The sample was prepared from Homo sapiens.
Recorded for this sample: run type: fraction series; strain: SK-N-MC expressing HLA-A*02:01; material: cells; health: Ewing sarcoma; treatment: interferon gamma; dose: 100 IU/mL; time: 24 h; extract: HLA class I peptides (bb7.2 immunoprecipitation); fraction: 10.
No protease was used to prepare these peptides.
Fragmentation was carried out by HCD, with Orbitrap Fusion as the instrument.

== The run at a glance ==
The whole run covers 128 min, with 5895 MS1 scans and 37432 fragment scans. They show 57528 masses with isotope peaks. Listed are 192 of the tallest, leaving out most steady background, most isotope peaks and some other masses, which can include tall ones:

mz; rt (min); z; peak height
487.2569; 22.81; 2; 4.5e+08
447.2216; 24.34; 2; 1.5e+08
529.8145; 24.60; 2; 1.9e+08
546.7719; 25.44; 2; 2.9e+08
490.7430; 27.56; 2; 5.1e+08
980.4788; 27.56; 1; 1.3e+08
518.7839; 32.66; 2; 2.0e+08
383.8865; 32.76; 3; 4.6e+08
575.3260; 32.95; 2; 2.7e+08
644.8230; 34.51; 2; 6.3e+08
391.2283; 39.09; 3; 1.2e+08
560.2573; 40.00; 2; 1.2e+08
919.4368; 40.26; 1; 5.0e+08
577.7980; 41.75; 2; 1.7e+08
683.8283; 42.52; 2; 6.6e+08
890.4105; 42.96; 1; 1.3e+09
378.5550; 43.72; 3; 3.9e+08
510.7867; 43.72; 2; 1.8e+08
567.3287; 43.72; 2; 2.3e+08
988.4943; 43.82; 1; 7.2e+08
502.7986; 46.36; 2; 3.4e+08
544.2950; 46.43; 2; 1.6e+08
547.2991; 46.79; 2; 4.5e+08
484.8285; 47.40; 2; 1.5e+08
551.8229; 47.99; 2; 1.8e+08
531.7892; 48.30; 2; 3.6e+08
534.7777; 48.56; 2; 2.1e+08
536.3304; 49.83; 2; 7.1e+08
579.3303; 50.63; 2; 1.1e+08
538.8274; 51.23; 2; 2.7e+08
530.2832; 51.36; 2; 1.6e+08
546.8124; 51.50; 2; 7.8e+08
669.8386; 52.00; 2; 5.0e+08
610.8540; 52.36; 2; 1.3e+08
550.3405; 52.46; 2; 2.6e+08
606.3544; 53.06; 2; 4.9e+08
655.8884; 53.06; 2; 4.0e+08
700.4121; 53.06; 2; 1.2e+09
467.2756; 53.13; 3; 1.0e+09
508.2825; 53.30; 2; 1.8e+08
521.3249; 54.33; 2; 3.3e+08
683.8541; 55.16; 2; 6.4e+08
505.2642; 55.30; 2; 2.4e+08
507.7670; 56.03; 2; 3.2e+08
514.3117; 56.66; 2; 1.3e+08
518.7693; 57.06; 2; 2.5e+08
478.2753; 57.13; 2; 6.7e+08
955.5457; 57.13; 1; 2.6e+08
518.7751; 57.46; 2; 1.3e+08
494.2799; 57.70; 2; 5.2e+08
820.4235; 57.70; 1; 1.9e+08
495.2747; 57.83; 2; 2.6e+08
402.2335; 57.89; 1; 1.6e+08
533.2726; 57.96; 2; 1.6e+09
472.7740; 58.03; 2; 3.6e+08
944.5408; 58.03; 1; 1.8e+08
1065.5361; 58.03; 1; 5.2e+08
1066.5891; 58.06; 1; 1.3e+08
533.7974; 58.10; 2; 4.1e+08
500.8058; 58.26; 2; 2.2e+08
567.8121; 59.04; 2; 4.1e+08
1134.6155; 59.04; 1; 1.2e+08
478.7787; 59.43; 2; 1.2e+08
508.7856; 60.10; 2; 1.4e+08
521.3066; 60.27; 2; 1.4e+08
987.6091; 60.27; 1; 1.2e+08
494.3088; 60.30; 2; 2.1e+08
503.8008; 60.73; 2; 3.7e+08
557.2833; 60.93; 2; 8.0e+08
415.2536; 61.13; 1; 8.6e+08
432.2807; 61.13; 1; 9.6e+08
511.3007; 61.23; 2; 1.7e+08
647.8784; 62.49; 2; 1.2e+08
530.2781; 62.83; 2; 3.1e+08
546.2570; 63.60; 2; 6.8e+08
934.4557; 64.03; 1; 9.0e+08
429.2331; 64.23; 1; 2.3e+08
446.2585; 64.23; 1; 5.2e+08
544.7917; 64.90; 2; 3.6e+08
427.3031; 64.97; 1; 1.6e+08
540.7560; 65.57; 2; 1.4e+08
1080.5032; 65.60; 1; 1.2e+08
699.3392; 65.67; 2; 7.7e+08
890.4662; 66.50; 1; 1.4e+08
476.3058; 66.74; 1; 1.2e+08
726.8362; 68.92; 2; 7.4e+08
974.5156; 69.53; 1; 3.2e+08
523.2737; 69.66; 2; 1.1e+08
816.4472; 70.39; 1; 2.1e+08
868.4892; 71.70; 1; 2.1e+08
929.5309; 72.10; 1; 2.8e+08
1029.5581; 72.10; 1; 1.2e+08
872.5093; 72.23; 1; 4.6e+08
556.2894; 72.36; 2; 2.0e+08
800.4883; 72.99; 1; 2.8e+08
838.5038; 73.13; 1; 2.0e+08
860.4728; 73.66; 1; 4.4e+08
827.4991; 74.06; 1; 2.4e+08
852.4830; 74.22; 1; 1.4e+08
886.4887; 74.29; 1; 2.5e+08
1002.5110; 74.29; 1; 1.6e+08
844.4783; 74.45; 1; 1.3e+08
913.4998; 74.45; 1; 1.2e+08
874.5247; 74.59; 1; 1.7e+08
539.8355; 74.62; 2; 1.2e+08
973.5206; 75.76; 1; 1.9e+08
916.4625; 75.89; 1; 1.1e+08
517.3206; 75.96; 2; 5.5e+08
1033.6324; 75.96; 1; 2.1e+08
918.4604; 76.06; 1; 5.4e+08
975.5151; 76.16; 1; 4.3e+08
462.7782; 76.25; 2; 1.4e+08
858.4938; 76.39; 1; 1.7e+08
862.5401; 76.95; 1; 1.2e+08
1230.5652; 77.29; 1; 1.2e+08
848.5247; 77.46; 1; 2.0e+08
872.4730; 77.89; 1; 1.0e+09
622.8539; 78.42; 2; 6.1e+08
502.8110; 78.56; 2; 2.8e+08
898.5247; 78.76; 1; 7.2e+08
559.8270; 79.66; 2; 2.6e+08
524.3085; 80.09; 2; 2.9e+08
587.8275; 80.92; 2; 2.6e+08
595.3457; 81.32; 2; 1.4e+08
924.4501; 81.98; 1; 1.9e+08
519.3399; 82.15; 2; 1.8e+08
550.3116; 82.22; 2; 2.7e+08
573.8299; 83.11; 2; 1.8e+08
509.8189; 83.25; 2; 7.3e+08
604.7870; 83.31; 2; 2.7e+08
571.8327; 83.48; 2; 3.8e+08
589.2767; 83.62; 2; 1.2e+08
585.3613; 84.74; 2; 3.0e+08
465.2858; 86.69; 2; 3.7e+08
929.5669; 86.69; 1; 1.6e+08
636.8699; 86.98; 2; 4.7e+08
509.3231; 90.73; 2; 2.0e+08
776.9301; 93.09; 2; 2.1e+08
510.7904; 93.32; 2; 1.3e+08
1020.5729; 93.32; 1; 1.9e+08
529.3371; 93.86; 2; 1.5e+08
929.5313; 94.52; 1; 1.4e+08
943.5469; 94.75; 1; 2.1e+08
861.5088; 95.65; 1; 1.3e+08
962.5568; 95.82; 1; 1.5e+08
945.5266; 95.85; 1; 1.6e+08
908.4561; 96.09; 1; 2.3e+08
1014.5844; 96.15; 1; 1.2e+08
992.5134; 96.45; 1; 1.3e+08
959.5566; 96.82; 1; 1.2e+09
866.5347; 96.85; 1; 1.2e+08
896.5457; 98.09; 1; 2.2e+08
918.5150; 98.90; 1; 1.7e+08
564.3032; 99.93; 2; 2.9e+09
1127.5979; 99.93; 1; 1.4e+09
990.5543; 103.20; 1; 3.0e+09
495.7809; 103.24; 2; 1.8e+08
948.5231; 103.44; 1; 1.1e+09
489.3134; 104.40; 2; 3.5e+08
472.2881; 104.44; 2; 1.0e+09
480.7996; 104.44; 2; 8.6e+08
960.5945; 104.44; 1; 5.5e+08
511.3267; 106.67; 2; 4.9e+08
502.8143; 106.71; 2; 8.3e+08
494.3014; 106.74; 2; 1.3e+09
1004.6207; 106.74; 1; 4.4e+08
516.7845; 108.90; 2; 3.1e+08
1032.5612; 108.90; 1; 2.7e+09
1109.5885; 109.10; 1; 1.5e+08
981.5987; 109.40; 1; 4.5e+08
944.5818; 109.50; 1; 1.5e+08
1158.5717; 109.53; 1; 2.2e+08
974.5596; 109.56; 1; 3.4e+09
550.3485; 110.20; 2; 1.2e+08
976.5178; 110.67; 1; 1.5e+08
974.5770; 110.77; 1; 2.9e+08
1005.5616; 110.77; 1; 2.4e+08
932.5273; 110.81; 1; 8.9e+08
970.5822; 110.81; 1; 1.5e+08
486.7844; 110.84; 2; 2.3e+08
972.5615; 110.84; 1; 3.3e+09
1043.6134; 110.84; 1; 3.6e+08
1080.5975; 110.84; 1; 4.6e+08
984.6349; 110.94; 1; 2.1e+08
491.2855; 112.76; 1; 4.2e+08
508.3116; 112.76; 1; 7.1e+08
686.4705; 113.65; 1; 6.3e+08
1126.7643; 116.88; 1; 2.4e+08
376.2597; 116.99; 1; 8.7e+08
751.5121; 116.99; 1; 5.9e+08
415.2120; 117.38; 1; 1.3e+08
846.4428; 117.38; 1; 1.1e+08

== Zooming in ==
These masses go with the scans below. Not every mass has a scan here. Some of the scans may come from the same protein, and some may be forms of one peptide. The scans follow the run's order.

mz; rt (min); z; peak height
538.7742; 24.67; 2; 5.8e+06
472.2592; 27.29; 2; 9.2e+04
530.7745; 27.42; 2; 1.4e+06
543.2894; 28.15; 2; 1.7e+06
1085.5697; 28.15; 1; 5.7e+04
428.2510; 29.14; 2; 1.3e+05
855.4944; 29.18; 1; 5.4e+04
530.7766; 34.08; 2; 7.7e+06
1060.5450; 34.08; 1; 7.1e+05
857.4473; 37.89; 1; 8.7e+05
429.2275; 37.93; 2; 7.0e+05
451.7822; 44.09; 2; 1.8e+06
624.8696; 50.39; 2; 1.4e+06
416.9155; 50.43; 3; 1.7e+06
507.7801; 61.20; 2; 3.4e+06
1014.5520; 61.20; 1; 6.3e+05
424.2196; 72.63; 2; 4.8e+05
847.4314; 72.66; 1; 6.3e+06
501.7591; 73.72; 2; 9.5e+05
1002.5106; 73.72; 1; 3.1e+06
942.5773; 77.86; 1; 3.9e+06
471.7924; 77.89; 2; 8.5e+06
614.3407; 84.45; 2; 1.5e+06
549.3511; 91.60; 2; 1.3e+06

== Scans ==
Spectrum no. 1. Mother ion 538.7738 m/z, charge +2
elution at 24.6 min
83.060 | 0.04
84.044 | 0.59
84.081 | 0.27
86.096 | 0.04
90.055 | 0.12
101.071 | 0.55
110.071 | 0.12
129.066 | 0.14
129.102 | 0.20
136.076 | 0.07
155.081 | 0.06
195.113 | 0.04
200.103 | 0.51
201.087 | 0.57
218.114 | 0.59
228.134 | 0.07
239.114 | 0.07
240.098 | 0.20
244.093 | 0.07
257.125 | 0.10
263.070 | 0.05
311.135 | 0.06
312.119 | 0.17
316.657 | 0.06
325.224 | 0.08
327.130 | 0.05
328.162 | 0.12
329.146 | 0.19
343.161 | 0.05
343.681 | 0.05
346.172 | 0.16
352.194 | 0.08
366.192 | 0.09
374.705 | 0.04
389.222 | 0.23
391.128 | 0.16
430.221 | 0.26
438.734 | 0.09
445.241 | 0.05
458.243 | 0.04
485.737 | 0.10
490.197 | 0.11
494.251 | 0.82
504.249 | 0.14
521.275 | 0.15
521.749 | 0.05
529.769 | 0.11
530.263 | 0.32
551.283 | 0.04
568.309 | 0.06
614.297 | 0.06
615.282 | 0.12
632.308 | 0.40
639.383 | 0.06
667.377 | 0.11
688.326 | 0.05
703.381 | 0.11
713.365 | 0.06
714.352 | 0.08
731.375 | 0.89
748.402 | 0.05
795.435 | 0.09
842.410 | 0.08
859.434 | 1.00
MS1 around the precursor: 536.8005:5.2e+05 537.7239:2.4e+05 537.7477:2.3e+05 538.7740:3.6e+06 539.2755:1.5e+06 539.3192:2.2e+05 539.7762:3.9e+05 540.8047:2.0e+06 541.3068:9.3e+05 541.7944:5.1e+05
Fragment assignments: 90.06 is y(1) +A, 218.11 is y(2) +Q, 346.17 is y(3) +Q, 445.24 is y(4) +V, 688.33 is y(6) +DQ, 389.22 is b(3) +KIM[+15.9949], 504.25 is b(4) +D, 632.31 is b(5) +Q, 316.66 is b(5)^2, 731.38 is b(6) +V, 366.19 is b(6)^2, 859.43 is b(7) +Q, 430.22 is b(7)^2, 494.25 is b(8)^2 +Q, 200.10 is y(2)-H2O, 201.09 is y(2)-NH3, 328.16 is y(3)-H2O, 329.15 is y(3)-NH3, 325.22 is b(3)-CH4SO, 568.31 is b(5)-CH4SO, 614.30 is b(5)-H2O, 615.28 is b(5)-NH3, 667.38 is b(6)-CH4SO, 713.37 is b(6)-H2O, 714.35 is b(6)-NH3, 795.44 is b(7)-CH4SO, 842.41 is b(7)-NH3, 485.74 is b(8)-NH3^2, 703.38 is a(6), 529.77 is p-H2O^2, 530.26 is p-NH3^2, 228.13 is QV internal, 244.09 is DQ internal, 257.13 is QQ internal, 263.07 is M[+15.9949]D internal, 343.16 is DQV internal, 391.13 is M[+15.9949]DQ internal, 490.20 is M[+15.9949]DQV internal, 84.04 is immonium Q-NH3, 84.08 is immonium K-NH3, 86.10 is immonium L/I, 101.07 is immonium Q
Interpretation: KIM[+15.9949]DQVQQA, probability 99%
From: Adenomatous polyposis coli protein (APC, P25054)

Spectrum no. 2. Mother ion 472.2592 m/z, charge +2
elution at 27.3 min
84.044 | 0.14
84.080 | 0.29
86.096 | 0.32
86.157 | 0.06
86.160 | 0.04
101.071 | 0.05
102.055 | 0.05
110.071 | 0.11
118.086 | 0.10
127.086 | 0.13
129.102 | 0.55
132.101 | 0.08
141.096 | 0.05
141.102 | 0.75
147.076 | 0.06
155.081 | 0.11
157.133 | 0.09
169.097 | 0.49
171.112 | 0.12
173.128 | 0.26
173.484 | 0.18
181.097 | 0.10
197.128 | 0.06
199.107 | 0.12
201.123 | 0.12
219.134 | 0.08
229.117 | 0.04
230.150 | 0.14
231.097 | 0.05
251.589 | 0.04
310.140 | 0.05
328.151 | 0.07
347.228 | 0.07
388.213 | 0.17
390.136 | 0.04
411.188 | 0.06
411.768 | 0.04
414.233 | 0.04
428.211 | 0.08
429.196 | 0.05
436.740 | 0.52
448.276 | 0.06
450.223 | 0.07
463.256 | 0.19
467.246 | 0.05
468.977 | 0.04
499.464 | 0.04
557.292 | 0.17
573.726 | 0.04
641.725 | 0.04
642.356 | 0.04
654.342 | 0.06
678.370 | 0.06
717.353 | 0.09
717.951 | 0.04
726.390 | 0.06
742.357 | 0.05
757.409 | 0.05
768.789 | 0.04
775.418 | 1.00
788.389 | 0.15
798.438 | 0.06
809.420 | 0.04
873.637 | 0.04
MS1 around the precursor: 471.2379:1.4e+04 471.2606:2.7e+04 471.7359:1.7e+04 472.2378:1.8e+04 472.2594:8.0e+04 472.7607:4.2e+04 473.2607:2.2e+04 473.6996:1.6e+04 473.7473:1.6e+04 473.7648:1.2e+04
Fragment assignments: 132.10 is y(1) +L, 219.13 is y(2) +S, 347.23 is y(3) +K, 448.28 is y(4) +T, 678.37 is y(6) +TE, 775.42 is y(7) +P, 388.21 is y(7)^2, 436.74 is y(8)^2 +P, 169.10 is b(2) +AP, 201.12 is y(2)-H2O, 757.41 is y(7)-H2O, 141.10 is a(2), 463.26 is p-H2O^2, 171.11 is PT-CO internal, 181.10 is PT-H2O internal, 199.11 is PT internal, 230.15 is TK internal, 231.10 is TE internal, 310.14 is PTE-H2O internal, 328.15 is PTE internal, 429.20 is PTET internal, 557.29 is PTETK internal, 654.34 is PPTETK internal, 84.04 is immonium E-H2O, 84.08 is immonium K-NH3, 86.10 is immonium L/I, 102.06 is immonium E
Interpretation: APPTETKSL, probability 98%
From: Bromodomain adjacent to zinc finger domain protein 1A (BAZ1A, Q9NRL2)

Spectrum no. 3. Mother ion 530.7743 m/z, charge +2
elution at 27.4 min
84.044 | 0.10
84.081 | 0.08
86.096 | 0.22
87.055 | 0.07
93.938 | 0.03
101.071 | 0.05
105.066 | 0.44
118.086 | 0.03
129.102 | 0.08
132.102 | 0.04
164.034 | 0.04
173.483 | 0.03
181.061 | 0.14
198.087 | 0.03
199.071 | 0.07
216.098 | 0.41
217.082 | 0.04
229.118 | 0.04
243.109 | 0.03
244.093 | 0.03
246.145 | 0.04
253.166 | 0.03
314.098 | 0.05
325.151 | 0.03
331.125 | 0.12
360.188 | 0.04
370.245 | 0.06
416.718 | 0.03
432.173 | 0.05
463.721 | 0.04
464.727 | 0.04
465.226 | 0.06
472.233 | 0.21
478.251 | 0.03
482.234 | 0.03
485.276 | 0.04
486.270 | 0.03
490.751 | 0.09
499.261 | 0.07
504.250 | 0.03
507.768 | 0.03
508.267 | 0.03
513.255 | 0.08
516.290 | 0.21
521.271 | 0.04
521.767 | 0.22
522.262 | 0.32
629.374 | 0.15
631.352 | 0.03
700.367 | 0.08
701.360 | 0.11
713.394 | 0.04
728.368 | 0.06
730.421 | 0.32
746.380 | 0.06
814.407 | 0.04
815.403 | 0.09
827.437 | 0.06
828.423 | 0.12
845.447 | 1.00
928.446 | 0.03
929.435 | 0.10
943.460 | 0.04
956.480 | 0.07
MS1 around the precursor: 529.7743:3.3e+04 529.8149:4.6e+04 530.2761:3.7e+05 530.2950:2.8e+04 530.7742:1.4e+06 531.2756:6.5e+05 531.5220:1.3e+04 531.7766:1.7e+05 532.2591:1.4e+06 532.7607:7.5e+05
Fragment assignments: 118.09 is y(1) +V, 246.15 is y(2) +Q, 360.19 is y(3) +N, 516.29 is y(4) +R, 629.37 is y(5) +I, 730.42 is y(6) +T, 845.45 is y(7) +D, 216.10 is b(2) +SQ, 331.13 is b(3) +D, 432.17 is b(4) +T, 701.36 is b(6) +IR, 815.40 is b(7) +N, 943.46 is b(8) +Q, 472.23 is b(8)^2, 229.12 is y(2)-NH3, 499.26 is y(4)-NH3, 713.39 is y(6)-NH3, 827.44 is y(7)-H2O, 828.42 is y(7)-NH3, 956.48 is y(8)-NH3, 478.25 is y(8)-H2O^2, 198.09 is b(2)-H2O, 199.07 is b(2)-NH3, 314.10 is b(3)-NH3, 463.72 is b(8)-NH3^2, 521.77 is p-H2O^2, 522.26 is p-NH3^2, 217.08 is DT internal, 243.11 is NQ internal, 244.09 is QD internal, 486.27 is DTIR internal, 84.04 is immonium Q-NH3, 86.10 is immonium L/I, 87.06 is immonium N, 101.07 is immonium Q
Interpretation: SQDTIRNQV, probability 99%
From: UBX domain-containing protein 6 (UBXN6, Q9BZV1)
Likely interfering peptide: KLQDSQNNL (2+, m/z 530.28): 132.10 is y(1), 370.25 is b(3), 485.28 is b(4), 700.37 is b(6), 814.41 is b(7), 928.45 is b(8)

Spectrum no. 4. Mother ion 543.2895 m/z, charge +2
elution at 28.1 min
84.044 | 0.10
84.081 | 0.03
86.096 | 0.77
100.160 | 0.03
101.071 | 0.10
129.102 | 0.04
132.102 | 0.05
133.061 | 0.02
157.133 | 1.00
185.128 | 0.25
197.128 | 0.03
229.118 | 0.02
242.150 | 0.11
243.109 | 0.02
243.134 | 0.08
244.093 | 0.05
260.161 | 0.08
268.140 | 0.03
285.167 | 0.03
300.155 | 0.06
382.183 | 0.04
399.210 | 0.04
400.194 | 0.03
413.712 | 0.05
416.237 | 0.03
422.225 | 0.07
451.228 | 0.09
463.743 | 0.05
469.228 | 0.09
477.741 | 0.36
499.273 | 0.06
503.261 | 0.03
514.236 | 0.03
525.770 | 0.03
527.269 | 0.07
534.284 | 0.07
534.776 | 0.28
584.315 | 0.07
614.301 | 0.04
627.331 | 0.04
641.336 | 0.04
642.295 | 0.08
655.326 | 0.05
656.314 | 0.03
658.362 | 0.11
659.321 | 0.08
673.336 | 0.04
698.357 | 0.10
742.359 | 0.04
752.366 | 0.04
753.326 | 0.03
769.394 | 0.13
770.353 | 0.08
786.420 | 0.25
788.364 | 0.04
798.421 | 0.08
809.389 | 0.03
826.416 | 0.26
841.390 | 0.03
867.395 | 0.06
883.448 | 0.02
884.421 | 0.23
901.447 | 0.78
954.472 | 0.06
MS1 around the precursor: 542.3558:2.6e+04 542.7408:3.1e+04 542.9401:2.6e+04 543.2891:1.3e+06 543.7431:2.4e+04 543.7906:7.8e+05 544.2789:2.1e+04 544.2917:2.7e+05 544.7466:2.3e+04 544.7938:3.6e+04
Fragment assignments: 132.10 is y(1) +L, 260.16 is y(2) +Q, 658.36 is y(5) +RNQ, 786.42 is y(6) +Q, 901.45 is y(7) +D, 451.23 is y(7)^2, 185.13 is b(2) +AI, 300.16 is b(3) +D, 584.32 is b(5) +QR, 698.36 is b(6) +N, 826.42 is b(7) +Q, 413.71 is b(7)^2, 954.47 is b(8) +Q, 477.74 is b(8)^2, 242.15 is y(2)-H2O, 243.13 is y(2)-NH3, 641.34 is y(5)-NH3, 769.39 is y(6)-NH3, 884.42 is y(7)-NH3, 809.39 is b(7)-NH3, 469.23 is b(8)-NH3^2, 157.13 is a(2), 798.42 is a(7), 534.28 is p-H2O^2, 534.78 is p-NH3^2, 229.12 is ID internal, 243.11 is NQ internal, 244.09 is DQ internal, 285.17 is QR internal, 399.21 is QRN internal, 400.19 is DQR internal, 514.24 is DQRN internal, 527.27 is QRNQ internal, 84.04 is immonium Q-NH3, 86.10 is immonium L/I, 101.07 is immonium Q
Interpretation: AIDQRNQQL, probability 99%
From: Mediator of RNA polymerase II transcription subunit 22 (MED22, Q15528)

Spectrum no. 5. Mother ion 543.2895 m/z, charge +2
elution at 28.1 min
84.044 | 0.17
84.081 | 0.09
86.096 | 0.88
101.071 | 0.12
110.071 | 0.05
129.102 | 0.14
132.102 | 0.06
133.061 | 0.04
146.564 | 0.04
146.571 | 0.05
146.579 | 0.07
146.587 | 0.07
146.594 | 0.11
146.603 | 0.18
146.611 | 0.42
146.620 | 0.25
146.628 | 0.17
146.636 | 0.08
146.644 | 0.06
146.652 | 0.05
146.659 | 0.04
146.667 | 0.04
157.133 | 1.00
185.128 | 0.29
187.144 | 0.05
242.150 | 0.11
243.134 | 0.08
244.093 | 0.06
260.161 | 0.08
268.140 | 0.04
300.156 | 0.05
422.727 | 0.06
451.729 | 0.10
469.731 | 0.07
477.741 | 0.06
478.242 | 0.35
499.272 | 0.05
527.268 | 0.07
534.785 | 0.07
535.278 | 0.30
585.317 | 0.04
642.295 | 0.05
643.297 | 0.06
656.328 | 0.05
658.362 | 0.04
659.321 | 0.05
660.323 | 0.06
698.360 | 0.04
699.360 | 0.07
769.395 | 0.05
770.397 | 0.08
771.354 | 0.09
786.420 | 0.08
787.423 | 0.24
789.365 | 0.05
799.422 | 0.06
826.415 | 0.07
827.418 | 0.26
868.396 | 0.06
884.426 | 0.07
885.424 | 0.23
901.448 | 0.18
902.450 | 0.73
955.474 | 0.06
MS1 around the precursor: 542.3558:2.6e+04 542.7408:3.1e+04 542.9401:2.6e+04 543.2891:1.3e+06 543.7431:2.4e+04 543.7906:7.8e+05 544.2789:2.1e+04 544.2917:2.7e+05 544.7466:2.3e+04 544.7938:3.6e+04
The same precursor as scan 4 and at about the same time. Recurring here: that scan's b(6), b(7), b(8)^2, y(1), y(2), y(5), y(6) and y(7).
Fragment assignments: 132.10 is y(1) +L, 260.16 is y(2) +Q, 658.36 is y(5) +RNQ, 786.42 is y(6) +Q, 901.45 is y(7) +D, 185.13 is b(2) +AI, 300.16 is b(3) +D, 698.36 is b(6) +QRN, 826.42 is b(7) +Q, 477.74 is b(8)^2 +Q, 242.15 is y(2)-H2O, 243.13 is y(2)-NH3, 769.40 is y(6)-NH3, 884.43 is y(7)-NH3, 157.13 is a(2), 527.27 is QRNQ internal, 84.04 is immonium Q-NH3, 86.10 is immonium L/I, 101.07 is immonium Q
Interpretation: AIDQRNQQL, probability 99%
From: Mediator of RNA polymerase II transcription subunit 22 (MED22, Q15528)

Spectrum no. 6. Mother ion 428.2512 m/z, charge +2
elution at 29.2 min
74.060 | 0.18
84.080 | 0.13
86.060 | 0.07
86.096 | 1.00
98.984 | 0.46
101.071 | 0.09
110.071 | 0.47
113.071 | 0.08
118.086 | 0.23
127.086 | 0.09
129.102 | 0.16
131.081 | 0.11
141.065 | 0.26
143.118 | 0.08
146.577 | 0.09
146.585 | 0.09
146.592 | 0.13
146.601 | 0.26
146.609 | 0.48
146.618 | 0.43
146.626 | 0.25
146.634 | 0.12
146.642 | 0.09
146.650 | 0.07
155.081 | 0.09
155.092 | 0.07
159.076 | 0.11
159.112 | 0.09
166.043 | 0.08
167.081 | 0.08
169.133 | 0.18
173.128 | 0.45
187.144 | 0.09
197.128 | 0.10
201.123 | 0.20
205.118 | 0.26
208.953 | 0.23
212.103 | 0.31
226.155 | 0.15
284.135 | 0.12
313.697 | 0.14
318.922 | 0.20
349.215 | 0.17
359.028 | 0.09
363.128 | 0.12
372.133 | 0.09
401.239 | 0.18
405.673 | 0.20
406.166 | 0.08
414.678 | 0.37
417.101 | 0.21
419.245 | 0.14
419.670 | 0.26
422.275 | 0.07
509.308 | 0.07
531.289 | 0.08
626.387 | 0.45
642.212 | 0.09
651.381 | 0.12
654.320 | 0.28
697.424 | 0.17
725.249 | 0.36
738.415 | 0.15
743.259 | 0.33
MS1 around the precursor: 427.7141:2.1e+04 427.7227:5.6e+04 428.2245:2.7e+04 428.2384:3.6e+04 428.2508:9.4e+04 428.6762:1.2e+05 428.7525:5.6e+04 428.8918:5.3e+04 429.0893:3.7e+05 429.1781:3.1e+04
Fragment assignments: 118.09 is y(1) +V, 205.12 is y(2) +S, 401.24 is y(4) +PV, 626.39 is y(6) +PK, 313.70 is y(6)^2, 697.42 is y(7) +A, 349.22 is y(7)^2, 159.08 is b(2) +GT, 651.38 is b(7), 738.42 is b(8) +S, 141.07 is b(2)-H2O, 212.10 is b(3)-H2O, 131.08 is a(2), 419.25 is p-H2O^2, 422.28 is PKPV internal, 509.31 is PKPVS internal, 74.06 is immonium T, 84.08 is immonium K-NH3
Interpretation: GTAPKPVSV, probability 99%
From: Caskin-2 (CASKIN2, Q8WXE0)

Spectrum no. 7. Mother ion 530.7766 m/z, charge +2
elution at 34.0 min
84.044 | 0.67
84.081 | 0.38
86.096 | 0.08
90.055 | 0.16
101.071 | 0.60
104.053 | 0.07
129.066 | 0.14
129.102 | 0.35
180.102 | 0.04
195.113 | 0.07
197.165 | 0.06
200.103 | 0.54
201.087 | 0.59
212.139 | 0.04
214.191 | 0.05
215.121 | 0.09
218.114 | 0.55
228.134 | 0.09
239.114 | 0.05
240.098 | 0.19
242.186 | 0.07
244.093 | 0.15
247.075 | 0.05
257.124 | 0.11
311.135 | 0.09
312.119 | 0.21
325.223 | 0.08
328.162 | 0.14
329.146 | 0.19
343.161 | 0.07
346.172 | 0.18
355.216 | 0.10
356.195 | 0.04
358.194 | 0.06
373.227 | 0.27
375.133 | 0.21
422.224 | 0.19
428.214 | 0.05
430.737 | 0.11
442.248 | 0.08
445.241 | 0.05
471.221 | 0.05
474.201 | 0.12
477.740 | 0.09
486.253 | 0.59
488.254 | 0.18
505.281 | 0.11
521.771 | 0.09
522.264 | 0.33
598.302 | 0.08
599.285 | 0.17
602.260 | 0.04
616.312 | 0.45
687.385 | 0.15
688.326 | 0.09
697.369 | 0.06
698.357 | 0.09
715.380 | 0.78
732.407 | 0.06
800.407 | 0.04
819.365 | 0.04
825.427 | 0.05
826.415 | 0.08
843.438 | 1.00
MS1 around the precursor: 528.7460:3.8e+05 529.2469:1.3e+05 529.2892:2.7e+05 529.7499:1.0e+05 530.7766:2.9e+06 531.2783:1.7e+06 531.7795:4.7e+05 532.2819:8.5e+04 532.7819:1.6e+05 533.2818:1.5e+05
Relative to scan 1, the neutral mass is about 15.99 Da lighter. Recurring here: that scan's y(1), y(2), y(3), y(4) and y(6). Shifted by that mass, divided by the ion's charge: scan 1's b(3) to 373.23, b(4) to 488.25, b(5) to 616.31, b(6) to 715.38, b(6)^2 to 358.19.
Fragment assignments: 90.06 is y(1) +A, 218.11 is y(2) +Q, 346.17 is y(3) +Q, 445.24 is y(4) +V, 688.33 is y(6) +DQ, 819.37 is y(7) +M, 242.19 is b(2) +KI, 373.23 is b(3) +M, 488.25 is b(4) +D, 616.31 is b(5) +Q, 715.38 is b(6) +V, 358.19 is b(6)^2, 843.44 is b(7) +Q, 422.22 is b(7)^2, 486.25 is b(8)^2 +Q, 200.10 is y(2)-H2O, 201.09 is y(2)-NH3, 328.16 is y(3)-H2O, 329.15 is y(3)-NH3, 428.21 is y(4)-NH3, 355.22 is b(3)-H2O, 598.30 is b(5)-H2O, 599.29 is b(5)-NH3, 697.37 is b(6)-H2O, 698.36 is b(6)-NH3, 825.43 is b(7)-H2O, 826.42 is b(7)-NH3, 477.74 is b(8)-NH3^2, 214.19 is a(2), 687.39 is a(6), 521.77 is p-H2O^2, 522.26 is p-NH3^2, 228.13 is QV internal, 244.09 is DQ internal, 247.08 is MD internal, 257.12 is QQ internal, 343.16 is DQV internal, 356.20 is QVQ internal, 375.13 is MDQ internal, 471.22 is DQVQ internal, 474.20 is MDQV internal, 84.04 is immonium Q-NH3, 84.08 is immonium K-NH3, 86.10 is immonium L/I, 101.07 is immonium Q, 104.05 is immonium M
Interpretation: KIMDQVQQA, probability 99%
From: Adenomatous polyposis coli protein (APC, P25054)

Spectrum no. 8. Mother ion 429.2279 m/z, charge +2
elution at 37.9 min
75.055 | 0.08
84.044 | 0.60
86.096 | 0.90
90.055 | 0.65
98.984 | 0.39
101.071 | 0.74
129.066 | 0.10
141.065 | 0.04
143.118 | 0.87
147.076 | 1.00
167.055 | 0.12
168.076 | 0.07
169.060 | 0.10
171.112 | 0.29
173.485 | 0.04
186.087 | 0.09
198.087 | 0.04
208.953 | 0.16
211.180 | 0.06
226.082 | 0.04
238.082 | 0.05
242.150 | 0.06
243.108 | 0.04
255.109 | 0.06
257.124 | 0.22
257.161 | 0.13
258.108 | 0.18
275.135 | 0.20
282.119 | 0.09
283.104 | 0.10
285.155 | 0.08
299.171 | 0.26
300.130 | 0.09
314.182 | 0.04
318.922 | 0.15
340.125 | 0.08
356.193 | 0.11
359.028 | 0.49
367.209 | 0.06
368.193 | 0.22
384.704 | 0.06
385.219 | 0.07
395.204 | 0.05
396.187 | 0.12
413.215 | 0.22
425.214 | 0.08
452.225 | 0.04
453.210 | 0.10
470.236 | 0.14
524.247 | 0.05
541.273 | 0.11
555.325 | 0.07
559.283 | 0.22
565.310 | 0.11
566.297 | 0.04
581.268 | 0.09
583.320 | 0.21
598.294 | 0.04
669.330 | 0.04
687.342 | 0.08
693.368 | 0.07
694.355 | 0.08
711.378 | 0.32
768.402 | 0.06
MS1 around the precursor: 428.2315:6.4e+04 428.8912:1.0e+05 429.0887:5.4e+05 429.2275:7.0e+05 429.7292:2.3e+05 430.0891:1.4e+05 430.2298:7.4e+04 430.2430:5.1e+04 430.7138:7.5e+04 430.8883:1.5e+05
Fragment assignments: 90.06 is y(1) +A, 147.08 is y(2) +G, 275.14 is y(3) +Q, 559.28 is y(7), 687.34 is y(8) +Q, 171.11 is b(2) +GI, 299.17 is b(3) +Q, 356.19 is b(4) +G, 413.22 is b(5) +G, 470.24 is b(6) +G, 583.32 is b(7) +I, 711.38 is b(8) +Q, 768.40 is b(9) +G, 129.07 is y(2)-H2O, 257.12 is y(3)-H2O, 258.11 is y(3)-NH3, 395.20 is b(5)-H2O, 396.19 is b(5)-NH3, 452.23 is b(6)-H2O, 453.21 is b(6)-NH3, 565.31 is b(7)-H2O, 566.30 is b(7)-NH3, 693.37 is b(8)-H2O, 694.36 is b(8)-NH3, 143.12 is a(2), 385.22 is a(5), 555.33 is a(7), 186.09 is QG internal, 242.15 is IQ internal, 243.11 is QGG internal, 285.16 is GGGI internal, 300.13 is QGGG internal, 84.04 is immonium Q-NH3, 86.10 is immonium L/I, 101.07 is immonium Q
Interpretation: GIQGGGIQGA, probability 99%
From: Cleavage stimulation factor subunit 2 tau variant (CSTF2T, Q9H0L4)

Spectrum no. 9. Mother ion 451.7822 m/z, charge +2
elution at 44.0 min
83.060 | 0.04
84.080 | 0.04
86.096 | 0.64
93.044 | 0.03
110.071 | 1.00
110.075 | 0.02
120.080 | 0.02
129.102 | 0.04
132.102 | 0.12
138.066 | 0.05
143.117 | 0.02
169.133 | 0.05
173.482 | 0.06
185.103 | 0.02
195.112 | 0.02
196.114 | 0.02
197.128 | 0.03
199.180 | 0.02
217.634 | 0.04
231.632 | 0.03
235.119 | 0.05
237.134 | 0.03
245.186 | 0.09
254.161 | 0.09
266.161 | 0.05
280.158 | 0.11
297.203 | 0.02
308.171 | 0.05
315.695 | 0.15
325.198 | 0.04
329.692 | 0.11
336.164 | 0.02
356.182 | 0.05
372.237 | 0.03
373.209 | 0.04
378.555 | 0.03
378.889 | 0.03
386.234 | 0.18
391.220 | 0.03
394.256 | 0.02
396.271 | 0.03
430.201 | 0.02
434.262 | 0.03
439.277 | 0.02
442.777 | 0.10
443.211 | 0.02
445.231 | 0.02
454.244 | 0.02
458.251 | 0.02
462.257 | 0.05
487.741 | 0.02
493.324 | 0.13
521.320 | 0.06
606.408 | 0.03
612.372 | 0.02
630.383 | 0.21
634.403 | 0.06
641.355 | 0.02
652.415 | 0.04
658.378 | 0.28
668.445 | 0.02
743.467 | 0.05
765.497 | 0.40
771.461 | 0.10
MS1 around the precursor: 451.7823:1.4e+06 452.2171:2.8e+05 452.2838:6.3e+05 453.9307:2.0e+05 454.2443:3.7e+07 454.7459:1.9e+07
Fragment assignments: 132.10 is y(1) +L, 245.19 is y(2) +L, 668.45 is y(6), 765.50 is y(7) +P, 235.12 is b(2) +HP, 391.22 is b(3) +R, 462.26 is b(4) +A, 231.63 is b(4)^2, 280.16 is b(5)^2 +P, 658.38 is b(6) +V, 329.69 is b(6)^2, 771.46 is b(7) +L, 386.23 is b(7)^2, 373.21 is b(3)-H2O, 445.23 is b(4)-NH3, 641.36 is b(6)-NH3, 434.26 is a(4), 630.38 is a(6), 743.47 is a(7), 442.78 is p-H2O^2, 169.13 is PV-CO internal, 197.13 is PV internal, 254.16 is PR internal, 325.20 is PRA internal, 521.32 is PRAPV internal, 634.40 is PRAPVL internal, 86.10 is immonium L/I, 110.07 is immonium H
Interpretation: HPRAPVLL, probability 99%
From: Angio-associated migratory cell protein (AAMP, Q13685)

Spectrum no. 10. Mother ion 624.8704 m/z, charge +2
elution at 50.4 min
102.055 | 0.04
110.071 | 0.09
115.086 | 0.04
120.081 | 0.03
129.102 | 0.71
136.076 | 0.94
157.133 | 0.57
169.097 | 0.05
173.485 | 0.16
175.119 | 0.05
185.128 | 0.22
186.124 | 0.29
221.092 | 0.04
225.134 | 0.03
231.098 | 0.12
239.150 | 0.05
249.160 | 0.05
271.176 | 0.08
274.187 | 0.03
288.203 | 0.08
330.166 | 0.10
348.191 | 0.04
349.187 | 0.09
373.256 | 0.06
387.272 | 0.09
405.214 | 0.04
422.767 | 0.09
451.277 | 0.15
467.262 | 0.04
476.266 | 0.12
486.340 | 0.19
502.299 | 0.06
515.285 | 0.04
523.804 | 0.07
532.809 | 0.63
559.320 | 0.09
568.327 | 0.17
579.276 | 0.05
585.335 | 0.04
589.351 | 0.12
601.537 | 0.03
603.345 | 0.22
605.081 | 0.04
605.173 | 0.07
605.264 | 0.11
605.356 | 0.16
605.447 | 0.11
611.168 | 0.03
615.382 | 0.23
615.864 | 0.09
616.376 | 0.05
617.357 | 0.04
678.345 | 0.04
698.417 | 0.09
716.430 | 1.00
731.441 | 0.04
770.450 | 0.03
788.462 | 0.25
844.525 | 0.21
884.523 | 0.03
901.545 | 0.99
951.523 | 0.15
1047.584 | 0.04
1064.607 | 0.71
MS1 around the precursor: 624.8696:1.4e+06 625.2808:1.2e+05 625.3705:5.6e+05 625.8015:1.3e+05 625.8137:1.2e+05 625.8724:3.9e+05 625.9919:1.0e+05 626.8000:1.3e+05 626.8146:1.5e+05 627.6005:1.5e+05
Fragment assignments: 288.20 is y(2) +RL, 387.27 is y(3) +V, 486.34 is y(4) +V, 615.38 is y(5) +E, 716.43 is y(6) +T, 844.53 is y(7) +K, 422.77 is y(7)^2, 901.55 is y(8) +G, 451.28 is y(8)^2, 1064.61 is y(9) +Y, 532.81 is y(9)^2, 589.35 is y(10)^2 +L, 185.13 is b(2) +AL, 348.19 is b(3) +Y, 405.21 is b(4) +G, 559.32 is b(10)^2, 271.18 is y(2)-NH3, 698.42 is y(6)-H2O, 884.52 is y(8)-NH3, 1047.58 is y(9)-NH3, 523.80 is y(9)-H2O^2, 157.13 is a(2), 615.86 is p-H2O^2, 186.12 is GK internal, 221.09 is YG internal, 231.10 is TE internal, 330.17 is TEV internal, 349.19 is YGK internal, 102.06 is immonium E, 136.08 is immonium Y
Interpretation: ALYGKTEVVRL, probability 99%
From: Caskin-2 (CASKIN2, Q8WXE0)

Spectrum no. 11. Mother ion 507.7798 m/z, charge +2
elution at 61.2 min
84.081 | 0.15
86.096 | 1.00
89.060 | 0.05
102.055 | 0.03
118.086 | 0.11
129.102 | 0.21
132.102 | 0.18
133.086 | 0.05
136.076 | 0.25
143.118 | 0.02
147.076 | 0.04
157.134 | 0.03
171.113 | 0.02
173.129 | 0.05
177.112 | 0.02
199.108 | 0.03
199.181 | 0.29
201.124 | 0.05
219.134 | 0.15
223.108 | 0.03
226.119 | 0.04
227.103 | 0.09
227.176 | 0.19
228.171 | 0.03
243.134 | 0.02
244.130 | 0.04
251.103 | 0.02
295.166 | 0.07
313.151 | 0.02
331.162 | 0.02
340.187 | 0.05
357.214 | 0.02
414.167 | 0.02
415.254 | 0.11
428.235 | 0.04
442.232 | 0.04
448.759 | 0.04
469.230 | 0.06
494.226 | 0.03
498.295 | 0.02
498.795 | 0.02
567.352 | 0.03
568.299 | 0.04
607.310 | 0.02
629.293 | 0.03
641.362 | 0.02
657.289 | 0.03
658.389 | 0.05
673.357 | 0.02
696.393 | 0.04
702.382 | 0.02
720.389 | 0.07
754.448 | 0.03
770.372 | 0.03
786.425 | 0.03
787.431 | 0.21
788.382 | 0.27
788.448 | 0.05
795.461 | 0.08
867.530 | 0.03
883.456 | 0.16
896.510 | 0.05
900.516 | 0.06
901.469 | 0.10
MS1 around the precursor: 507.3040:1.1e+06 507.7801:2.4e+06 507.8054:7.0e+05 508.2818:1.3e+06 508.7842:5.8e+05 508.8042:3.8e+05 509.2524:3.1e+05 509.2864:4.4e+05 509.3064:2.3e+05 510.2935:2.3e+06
Fragment assignments: 132.10 is y(1) +L, 295.17 is y(2) +Y, 673.36 is y(5) +KSY, 788.38 is y(6) +D, 901.47 is y(7) +L, 227.18 is b(2) +IL, 720.39 is b(6), 883.46 is b(7) +Y, 442.23 is b(7)^2, 770.37 is y(6)-H2O, 702.38 is b(6)-H2O, 199.18 is a(2), 223.11 is SY-CO internal, 244.13 is DK internal, 251.10 is SY internal, 313.15 is DKS-H2O internal, 331.16 is DKS internal, 357.21 is LDK internal, 414.17 is SYY internal, 494.23 is DKSY internal, 84.08 is immonium K-NH3, 86.10 is immonium L/I, 136.08 is immonium Y
Interpretation: ILDKSYYL, probability 99%
From: Intraflagellar transport protein 74 homolog (IFT74, Q96LB3)
Likely interfering peptide: KVPEIEVTV (2+, m/z 507.30): 118.09 is y(1), 219.13 is y(2), 228.17 is b(2), 567.35 is b(5), 696.39 is b(6), 786.43 is y(7), 795.46 is b(7), 896.51 is b(8)

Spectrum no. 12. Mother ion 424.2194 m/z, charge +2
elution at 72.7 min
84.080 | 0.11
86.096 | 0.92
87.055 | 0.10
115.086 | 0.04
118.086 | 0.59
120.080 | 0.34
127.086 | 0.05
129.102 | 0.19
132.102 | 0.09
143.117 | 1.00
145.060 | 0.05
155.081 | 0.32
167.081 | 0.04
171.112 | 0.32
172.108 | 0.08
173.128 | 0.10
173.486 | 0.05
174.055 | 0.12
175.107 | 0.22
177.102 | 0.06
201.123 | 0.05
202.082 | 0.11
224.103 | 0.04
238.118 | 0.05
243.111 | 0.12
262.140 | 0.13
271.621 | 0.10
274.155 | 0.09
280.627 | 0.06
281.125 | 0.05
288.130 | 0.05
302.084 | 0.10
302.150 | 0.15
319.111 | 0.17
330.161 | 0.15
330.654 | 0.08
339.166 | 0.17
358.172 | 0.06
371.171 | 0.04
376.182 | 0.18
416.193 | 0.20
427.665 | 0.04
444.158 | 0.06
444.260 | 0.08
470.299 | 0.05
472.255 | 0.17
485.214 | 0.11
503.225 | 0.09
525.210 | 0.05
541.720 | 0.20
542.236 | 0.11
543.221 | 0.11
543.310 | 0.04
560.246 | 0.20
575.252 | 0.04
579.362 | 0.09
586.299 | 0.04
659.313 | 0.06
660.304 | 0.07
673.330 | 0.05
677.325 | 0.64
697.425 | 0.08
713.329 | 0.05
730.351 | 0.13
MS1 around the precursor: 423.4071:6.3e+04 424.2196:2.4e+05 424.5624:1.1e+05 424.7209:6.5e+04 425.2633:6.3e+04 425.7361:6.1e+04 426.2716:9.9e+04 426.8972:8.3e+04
Fragment assignments: 118.09 is y(1) +V, 175.11 is y(2) +G, 262.14 is y(3) +S, 376.18 is y(4) +N, 677.33 is y(7) +PGF, 171.11 is b(2) +GL, 472.26 is b(5) +PGF, 586.30 is b(6) +N, 673.33 is b(7) +S, 730.35 is b(8) +G, 358.17 is y(4)-H2O, 659.31 is y(7)-H2O, 660.30 is y(7)-NH3, 713.33 is b(8)-NH3, 143.12 is a(2), 444.26 is a(5), 127.09 is PG-CO internal, 145.06 is SG internal, 155.08 is PG internal, 202.08 is NS internal, 302.15 is PGF internal, 416.19 is PGFN internal, 503.23 is PGFNS internal, 560.25 is PGFNSG internal, 86.10 is immonium L/I, 87.06 is immonium N, 120.08 is immonium F
Interpretation: GLPGFNSGV, probability 99%
From: Xyloside xylosyltransferase 1 (XXYLT1, Q8NBI6)

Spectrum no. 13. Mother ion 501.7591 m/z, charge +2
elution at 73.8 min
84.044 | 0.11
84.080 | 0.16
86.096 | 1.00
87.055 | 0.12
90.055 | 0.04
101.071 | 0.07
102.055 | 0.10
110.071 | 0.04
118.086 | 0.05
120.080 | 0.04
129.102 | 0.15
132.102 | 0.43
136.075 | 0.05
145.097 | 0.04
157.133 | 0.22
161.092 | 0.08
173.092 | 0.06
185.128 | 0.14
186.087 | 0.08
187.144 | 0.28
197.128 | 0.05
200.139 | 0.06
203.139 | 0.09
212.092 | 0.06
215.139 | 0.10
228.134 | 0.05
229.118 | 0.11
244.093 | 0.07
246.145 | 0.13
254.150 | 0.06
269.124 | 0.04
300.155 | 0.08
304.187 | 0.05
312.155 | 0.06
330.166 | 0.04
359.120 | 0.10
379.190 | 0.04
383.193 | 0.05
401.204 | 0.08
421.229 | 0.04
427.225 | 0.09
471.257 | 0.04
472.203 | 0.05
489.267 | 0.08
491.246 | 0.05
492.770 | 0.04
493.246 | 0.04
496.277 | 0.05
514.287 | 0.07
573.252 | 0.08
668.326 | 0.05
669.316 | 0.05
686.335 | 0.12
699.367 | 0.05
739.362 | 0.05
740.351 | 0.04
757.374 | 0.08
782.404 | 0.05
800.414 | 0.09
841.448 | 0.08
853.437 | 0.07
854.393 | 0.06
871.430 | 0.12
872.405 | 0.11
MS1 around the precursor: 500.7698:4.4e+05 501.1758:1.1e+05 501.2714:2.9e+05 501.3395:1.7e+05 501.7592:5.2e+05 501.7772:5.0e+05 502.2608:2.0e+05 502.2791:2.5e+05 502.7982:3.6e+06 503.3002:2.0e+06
Fragment assignments: 132.10 is y(1) +I, 246.15 is y(2) +N, 215.14 is b(2) +TL, 573.25 is b(5) +NED, 686.34 is b(6) +L, 757.37 is b(7) +A, 228.13 is y(2)-H2O, 229.12 is y(2)-NH3, 300.16 is y(3)-NH3, 197.13 is b(2)-H2O, 312.16 is b(3)-NH3, 668.33 is b(6)-H2O, 739.36 is b(7)-H2O, 740.35 is b(7)-NH3, 854.39 is b(8)-NH3, 187.14 is a(2), 493.25 is p-NH3^2, 186.09 is AN internal, 244.09 is NE internal, 359.12 is NED internal, 472.20 is LNED internal, 84.04 is immonium E-H2O, 86.10 is immonium L/I, 87.06 is immonium N, 102.06 is immonium E
Interpretation: TLNEDLANI, probability 99%
From: General transcription factor IIF subunit 2 (GTF2F2, P13984)
Likely interfering peptide: ALDTLGQTAL (2+, m/z 501.78): 185.13 is b(2), 203.14 is y(2), 304.19 is y(3), 401.20 is b(4), 489.27 is y(5), 514.29 is b(5), 699.37 is b(7), 800.41 is b(8)

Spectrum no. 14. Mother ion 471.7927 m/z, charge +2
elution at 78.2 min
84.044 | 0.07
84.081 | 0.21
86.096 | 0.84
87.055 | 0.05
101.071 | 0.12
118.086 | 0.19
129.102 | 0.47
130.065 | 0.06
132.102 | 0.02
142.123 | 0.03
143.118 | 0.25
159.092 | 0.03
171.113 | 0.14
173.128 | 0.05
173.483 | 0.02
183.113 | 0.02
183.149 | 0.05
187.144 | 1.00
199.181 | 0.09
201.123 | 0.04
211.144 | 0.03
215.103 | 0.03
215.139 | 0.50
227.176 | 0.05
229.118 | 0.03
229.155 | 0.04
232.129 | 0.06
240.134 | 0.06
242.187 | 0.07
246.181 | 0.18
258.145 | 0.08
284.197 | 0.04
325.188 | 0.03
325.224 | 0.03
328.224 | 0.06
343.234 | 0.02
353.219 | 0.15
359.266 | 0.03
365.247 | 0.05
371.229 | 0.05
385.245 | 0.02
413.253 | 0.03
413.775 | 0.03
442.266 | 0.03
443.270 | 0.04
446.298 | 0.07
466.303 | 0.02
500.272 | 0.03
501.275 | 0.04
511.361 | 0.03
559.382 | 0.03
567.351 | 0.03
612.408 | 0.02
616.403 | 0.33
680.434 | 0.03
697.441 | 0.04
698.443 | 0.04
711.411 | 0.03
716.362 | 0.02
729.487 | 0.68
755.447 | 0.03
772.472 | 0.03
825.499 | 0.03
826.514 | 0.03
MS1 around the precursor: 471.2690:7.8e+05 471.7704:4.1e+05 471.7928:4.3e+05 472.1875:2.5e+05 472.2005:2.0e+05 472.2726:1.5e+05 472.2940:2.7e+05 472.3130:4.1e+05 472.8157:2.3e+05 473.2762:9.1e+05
Fragment assignments: 118.09 is y(1) +V, 772.47 is y(6), 171.11 is b(2) +GL, 284.20 is b(3) +L, 511.36 is b(5) +KV, 697.44 is b(6) +W, 825.50 is b(7) +Q, 413.25 is b(7)^2, 229.12 is y(2)-NH3, 755.45 is y(6)-NH3, 143.12 is a(2), 84.04 is immonium Q-NH3, 84.08 is immonium K-NH3, 86.10 is immonium L/I, 101.07 is immonium Q, 159.09 is immonium W
Interpretation: GLLKVWQV, probability 90%
From: Angio-associated migratory cell protein (AAMP, Q13685)
Likely interfering peptide: TLIGLSIKV (2+, m/z 472.31): 215.14 is b(2), 246.18 is y(2), 328.22 is b(3), 359.27 is y(3), 385.25 is b(4), 446.30 is y(4), 559.38 is y(5), 616.40 is y(6), 698.44 is b(7), 729.49 is y(7)

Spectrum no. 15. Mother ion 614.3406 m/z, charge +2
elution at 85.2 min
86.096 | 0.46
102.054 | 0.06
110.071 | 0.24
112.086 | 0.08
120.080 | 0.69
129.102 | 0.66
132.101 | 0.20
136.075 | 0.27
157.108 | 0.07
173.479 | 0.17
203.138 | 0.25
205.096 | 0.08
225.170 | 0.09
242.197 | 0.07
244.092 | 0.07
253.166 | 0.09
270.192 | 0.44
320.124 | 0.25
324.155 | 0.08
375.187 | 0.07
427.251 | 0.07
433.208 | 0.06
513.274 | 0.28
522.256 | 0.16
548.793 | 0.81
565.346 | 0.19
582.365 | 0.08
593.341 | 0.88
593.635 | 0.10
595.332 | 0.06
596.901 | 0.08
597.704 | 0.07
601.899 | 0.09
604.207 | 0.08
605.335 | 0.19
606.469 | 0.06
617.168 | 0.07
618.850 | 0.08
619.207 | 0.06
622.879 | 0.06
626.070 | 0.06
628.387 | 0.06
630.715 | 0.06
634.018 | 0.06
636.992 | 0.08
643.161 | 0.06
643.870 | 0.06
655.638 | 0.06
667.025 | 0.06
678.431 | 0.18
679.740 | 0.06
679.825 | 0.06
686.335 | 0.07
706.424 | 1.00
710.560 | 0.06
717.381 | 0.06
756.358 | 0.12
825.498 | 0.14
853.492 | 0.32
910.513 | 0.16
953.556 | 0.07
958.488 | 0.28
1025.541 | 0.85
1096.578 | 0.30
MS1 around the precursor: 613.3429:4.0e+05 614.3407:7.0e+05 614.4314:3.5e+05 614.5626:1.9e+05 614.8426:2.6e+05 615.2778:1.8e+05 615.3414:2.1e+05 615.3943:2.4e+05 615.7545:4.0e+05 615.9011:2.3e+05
Fragment assignments: 132.10 is y(1) +L, 203.14 is y(2) +A, 375.19 is y(4) +GD, 522.26 is y(5) +F, 958.49 is y(9), 270.19 is b(2) +RL, 593.34 is b(5) +PPE, 706.42 is b(6) +I, 853.49 is b(7) +F, 427.25 is b(7)^2, 910.51 is b(8) +G, 1025.54 is b(9) +D, 513.27 is b(9)^2, 1096.58 is b(10) +A, 548.79 is b(10)^2, 253.17 is b(2)-NH3, 242.20 is a(2), 565.35 is a(5), 678.43 is a(6), 825.50 is a(7), 605.34 is p-H2O^2, 205.10 is FG internal, 244.09 is GDA internal, 320.12 is FGD internal, 324.16 is PPE internal, 433.21 is IFGD internal, 86.10 is immonium L/I, 102.05 is immonium E, 112.09 is immonium R-NH3, 120.08 is immonium F
Interpretation: RLPPEIFGDAL, probability 99%
From: Bromodomain adjacent to zinc finger domain protein 1A (BAZ1A, Q9NRL2)

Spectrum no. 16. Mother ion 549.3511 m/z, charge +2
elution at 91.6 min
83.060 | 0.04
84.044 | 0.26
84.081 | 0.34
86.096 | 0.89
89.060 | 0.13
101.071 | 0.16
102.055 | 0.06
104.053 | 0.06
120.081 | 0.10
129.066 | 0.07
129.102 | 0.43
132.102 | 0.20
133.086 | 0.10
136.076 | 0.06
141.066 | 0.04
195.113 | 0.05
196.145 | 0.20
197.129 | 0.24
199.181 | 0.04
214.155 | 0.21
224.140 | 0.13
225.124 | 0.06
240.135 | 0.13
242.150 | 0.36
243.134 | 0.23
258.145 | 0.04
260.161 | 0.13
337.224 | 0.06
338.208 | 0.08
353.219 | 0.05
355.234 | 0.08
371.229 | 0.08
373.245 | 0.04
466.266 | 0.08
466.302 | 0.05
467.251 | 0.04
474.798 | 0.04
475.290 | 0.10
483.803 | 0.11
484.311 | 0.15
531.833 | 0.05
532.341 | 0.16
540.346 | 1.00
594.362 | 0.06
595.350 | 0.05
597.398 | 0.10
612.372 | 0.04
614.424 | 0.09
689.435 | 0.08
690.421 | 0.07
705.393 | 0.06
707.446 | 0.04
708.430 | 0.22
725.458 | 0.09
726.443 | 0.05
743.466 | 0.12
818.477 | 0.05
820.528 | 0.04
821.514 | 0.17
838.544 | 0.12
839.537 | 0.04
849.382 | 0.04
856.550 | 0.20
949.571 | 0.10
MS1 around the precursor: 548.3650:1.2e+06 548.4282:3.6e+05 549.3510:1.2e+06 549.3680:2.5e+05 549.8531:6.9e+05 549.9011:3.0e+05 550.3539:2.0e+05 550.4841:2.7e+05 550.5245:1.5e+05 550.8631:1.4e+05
Fragment assignments: 132.10 is y(1) +L, 260.16 is y(2) +Q, 373.25 is y(3) +I, 258.15 is b(2) +KE, 371.23 is b(3) +I, 484.31 is b(4) +L, 612.37 is b(5) +Q, 725.46 is b(6) +I, 838.54 is b(7) +I, 483.80 is b(8)^2 +Q, 242.15 is y(2)-H2O, 243.13 is y(2)-NH3, 355.23 is y(3)-H2O, 240.14 is b(2)-H2O, 353.22 is b(3)-H2O, 466.30 is b(4)-H2O, 594.36 is b(5)-H2O, 595.35 is b(5)-NH3, 707.45 is b(6)-H2O, 708.43 is b(6)-NH3, 820.53 is b(7)-H2O, 821.51 is b(7)-NH3, 949.57 is b(8)-NH3, 474.80 is b(8)-H2O^2, 475.29 is b(8)-NH3^2, 540.35 is p-H2O^2, 84.04 is immonium E-H2O, 84.08 is immonium K-NH3, 86.10 is immonium L/I, 101.07 is immonium Q, 102.06 is immonium E
Interpretation: KEILQIIQL, probability 99%
From: Xyloside xylosyltransferase 1 (XXYLT1, Q8NBI6)

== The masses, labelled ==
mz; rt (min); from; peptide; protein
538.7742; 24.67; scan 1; KIM[+15.9949]DQVQQA; APC
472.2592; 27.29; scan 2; APPTETKSL; BAZ1A
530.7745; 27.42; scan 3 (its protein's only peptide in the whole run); SQDTIRNQV; UBXN6 (rests on one peptide)
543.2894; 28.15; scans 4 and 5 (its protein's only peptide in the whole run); AIDQRNQQL; MED22 (rests on one peptide)
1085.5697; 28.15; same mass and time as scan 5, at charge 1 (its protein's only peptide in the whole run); AIDQRNQQL; MED22 (rests on one peptide)
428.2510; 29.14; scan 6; GTAPKPVSV; CASKIN2
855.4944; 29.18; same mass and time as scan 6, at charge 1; GTAPKPVSV; CASKIN2
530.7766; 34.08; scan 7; KIMDQVQQA; APC
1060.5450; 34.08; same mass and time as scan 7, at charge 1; KIMDQVQQA; APC
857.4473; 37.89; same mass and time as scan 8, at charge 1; GIQGGGIQGA; CSTF2T
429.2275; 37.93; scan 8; GIQGGGIQGA; CSTF2T
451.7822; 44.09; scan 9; HPRAPVLL; AAMP
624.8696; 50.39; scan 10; ALYGKTEVVRL; CASKIN2
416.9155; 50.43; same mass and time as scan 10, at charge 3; ALYGKTEVVRL; CASKIN2
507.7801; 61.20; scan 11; ILDKSYYL; IFT74
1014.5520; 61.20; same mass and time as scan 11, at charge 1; ILDKSYYL; IFT74
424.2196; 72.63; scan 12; GLPGFNSGV; XXYLT1
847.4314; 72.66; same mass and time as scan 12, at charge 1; GLPGFNSGV; XXYLT1
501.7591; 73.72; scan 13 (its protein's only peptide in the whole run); TLNEDLANI; GTF2F2 (rests on one peptide)
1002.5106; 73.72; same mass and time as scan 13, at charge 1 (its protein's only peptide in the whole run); TLNEDLANI; GTF2F2 (rests on one peptide)
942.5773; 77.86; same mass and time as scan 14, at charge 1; GLLKVWQV; AAMP
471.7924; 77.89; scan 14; GLLKVWQV; AAMP
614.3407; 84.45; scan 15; RLPPEIFGDAL; BAZ1A
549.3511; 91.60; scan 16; KEILQIIQL; XXYLT1

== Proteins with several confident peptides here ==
- Scans 2 and 15: 2 peptides of Bromodomain adjacent to zinc finger domain protein 1A (BAZ1A, Q9NRL2). These scans cover residues 419-429 and 1321-1329 of its 1556 residues.
- Scans 6 and 10: 2 peptides of Caskin-2 (CASKIN2, Q8WXE0). These scans cover residues 229-239 and 1099-1107 of its 1202 residues.
- Scans 9 and 14: 2 peptides of Angio-associated migratory cell protein (AAMP, Q13685). These scans cover residues 156-163 and 183-190 of its 434 residues.
- Scans 12 and 16: 2 peptides of Xyloside xylosyltransferase 1 (XXYLT1, Q8NBI6). These scans cover residues 217-225 and 284-292 of its 393 residues.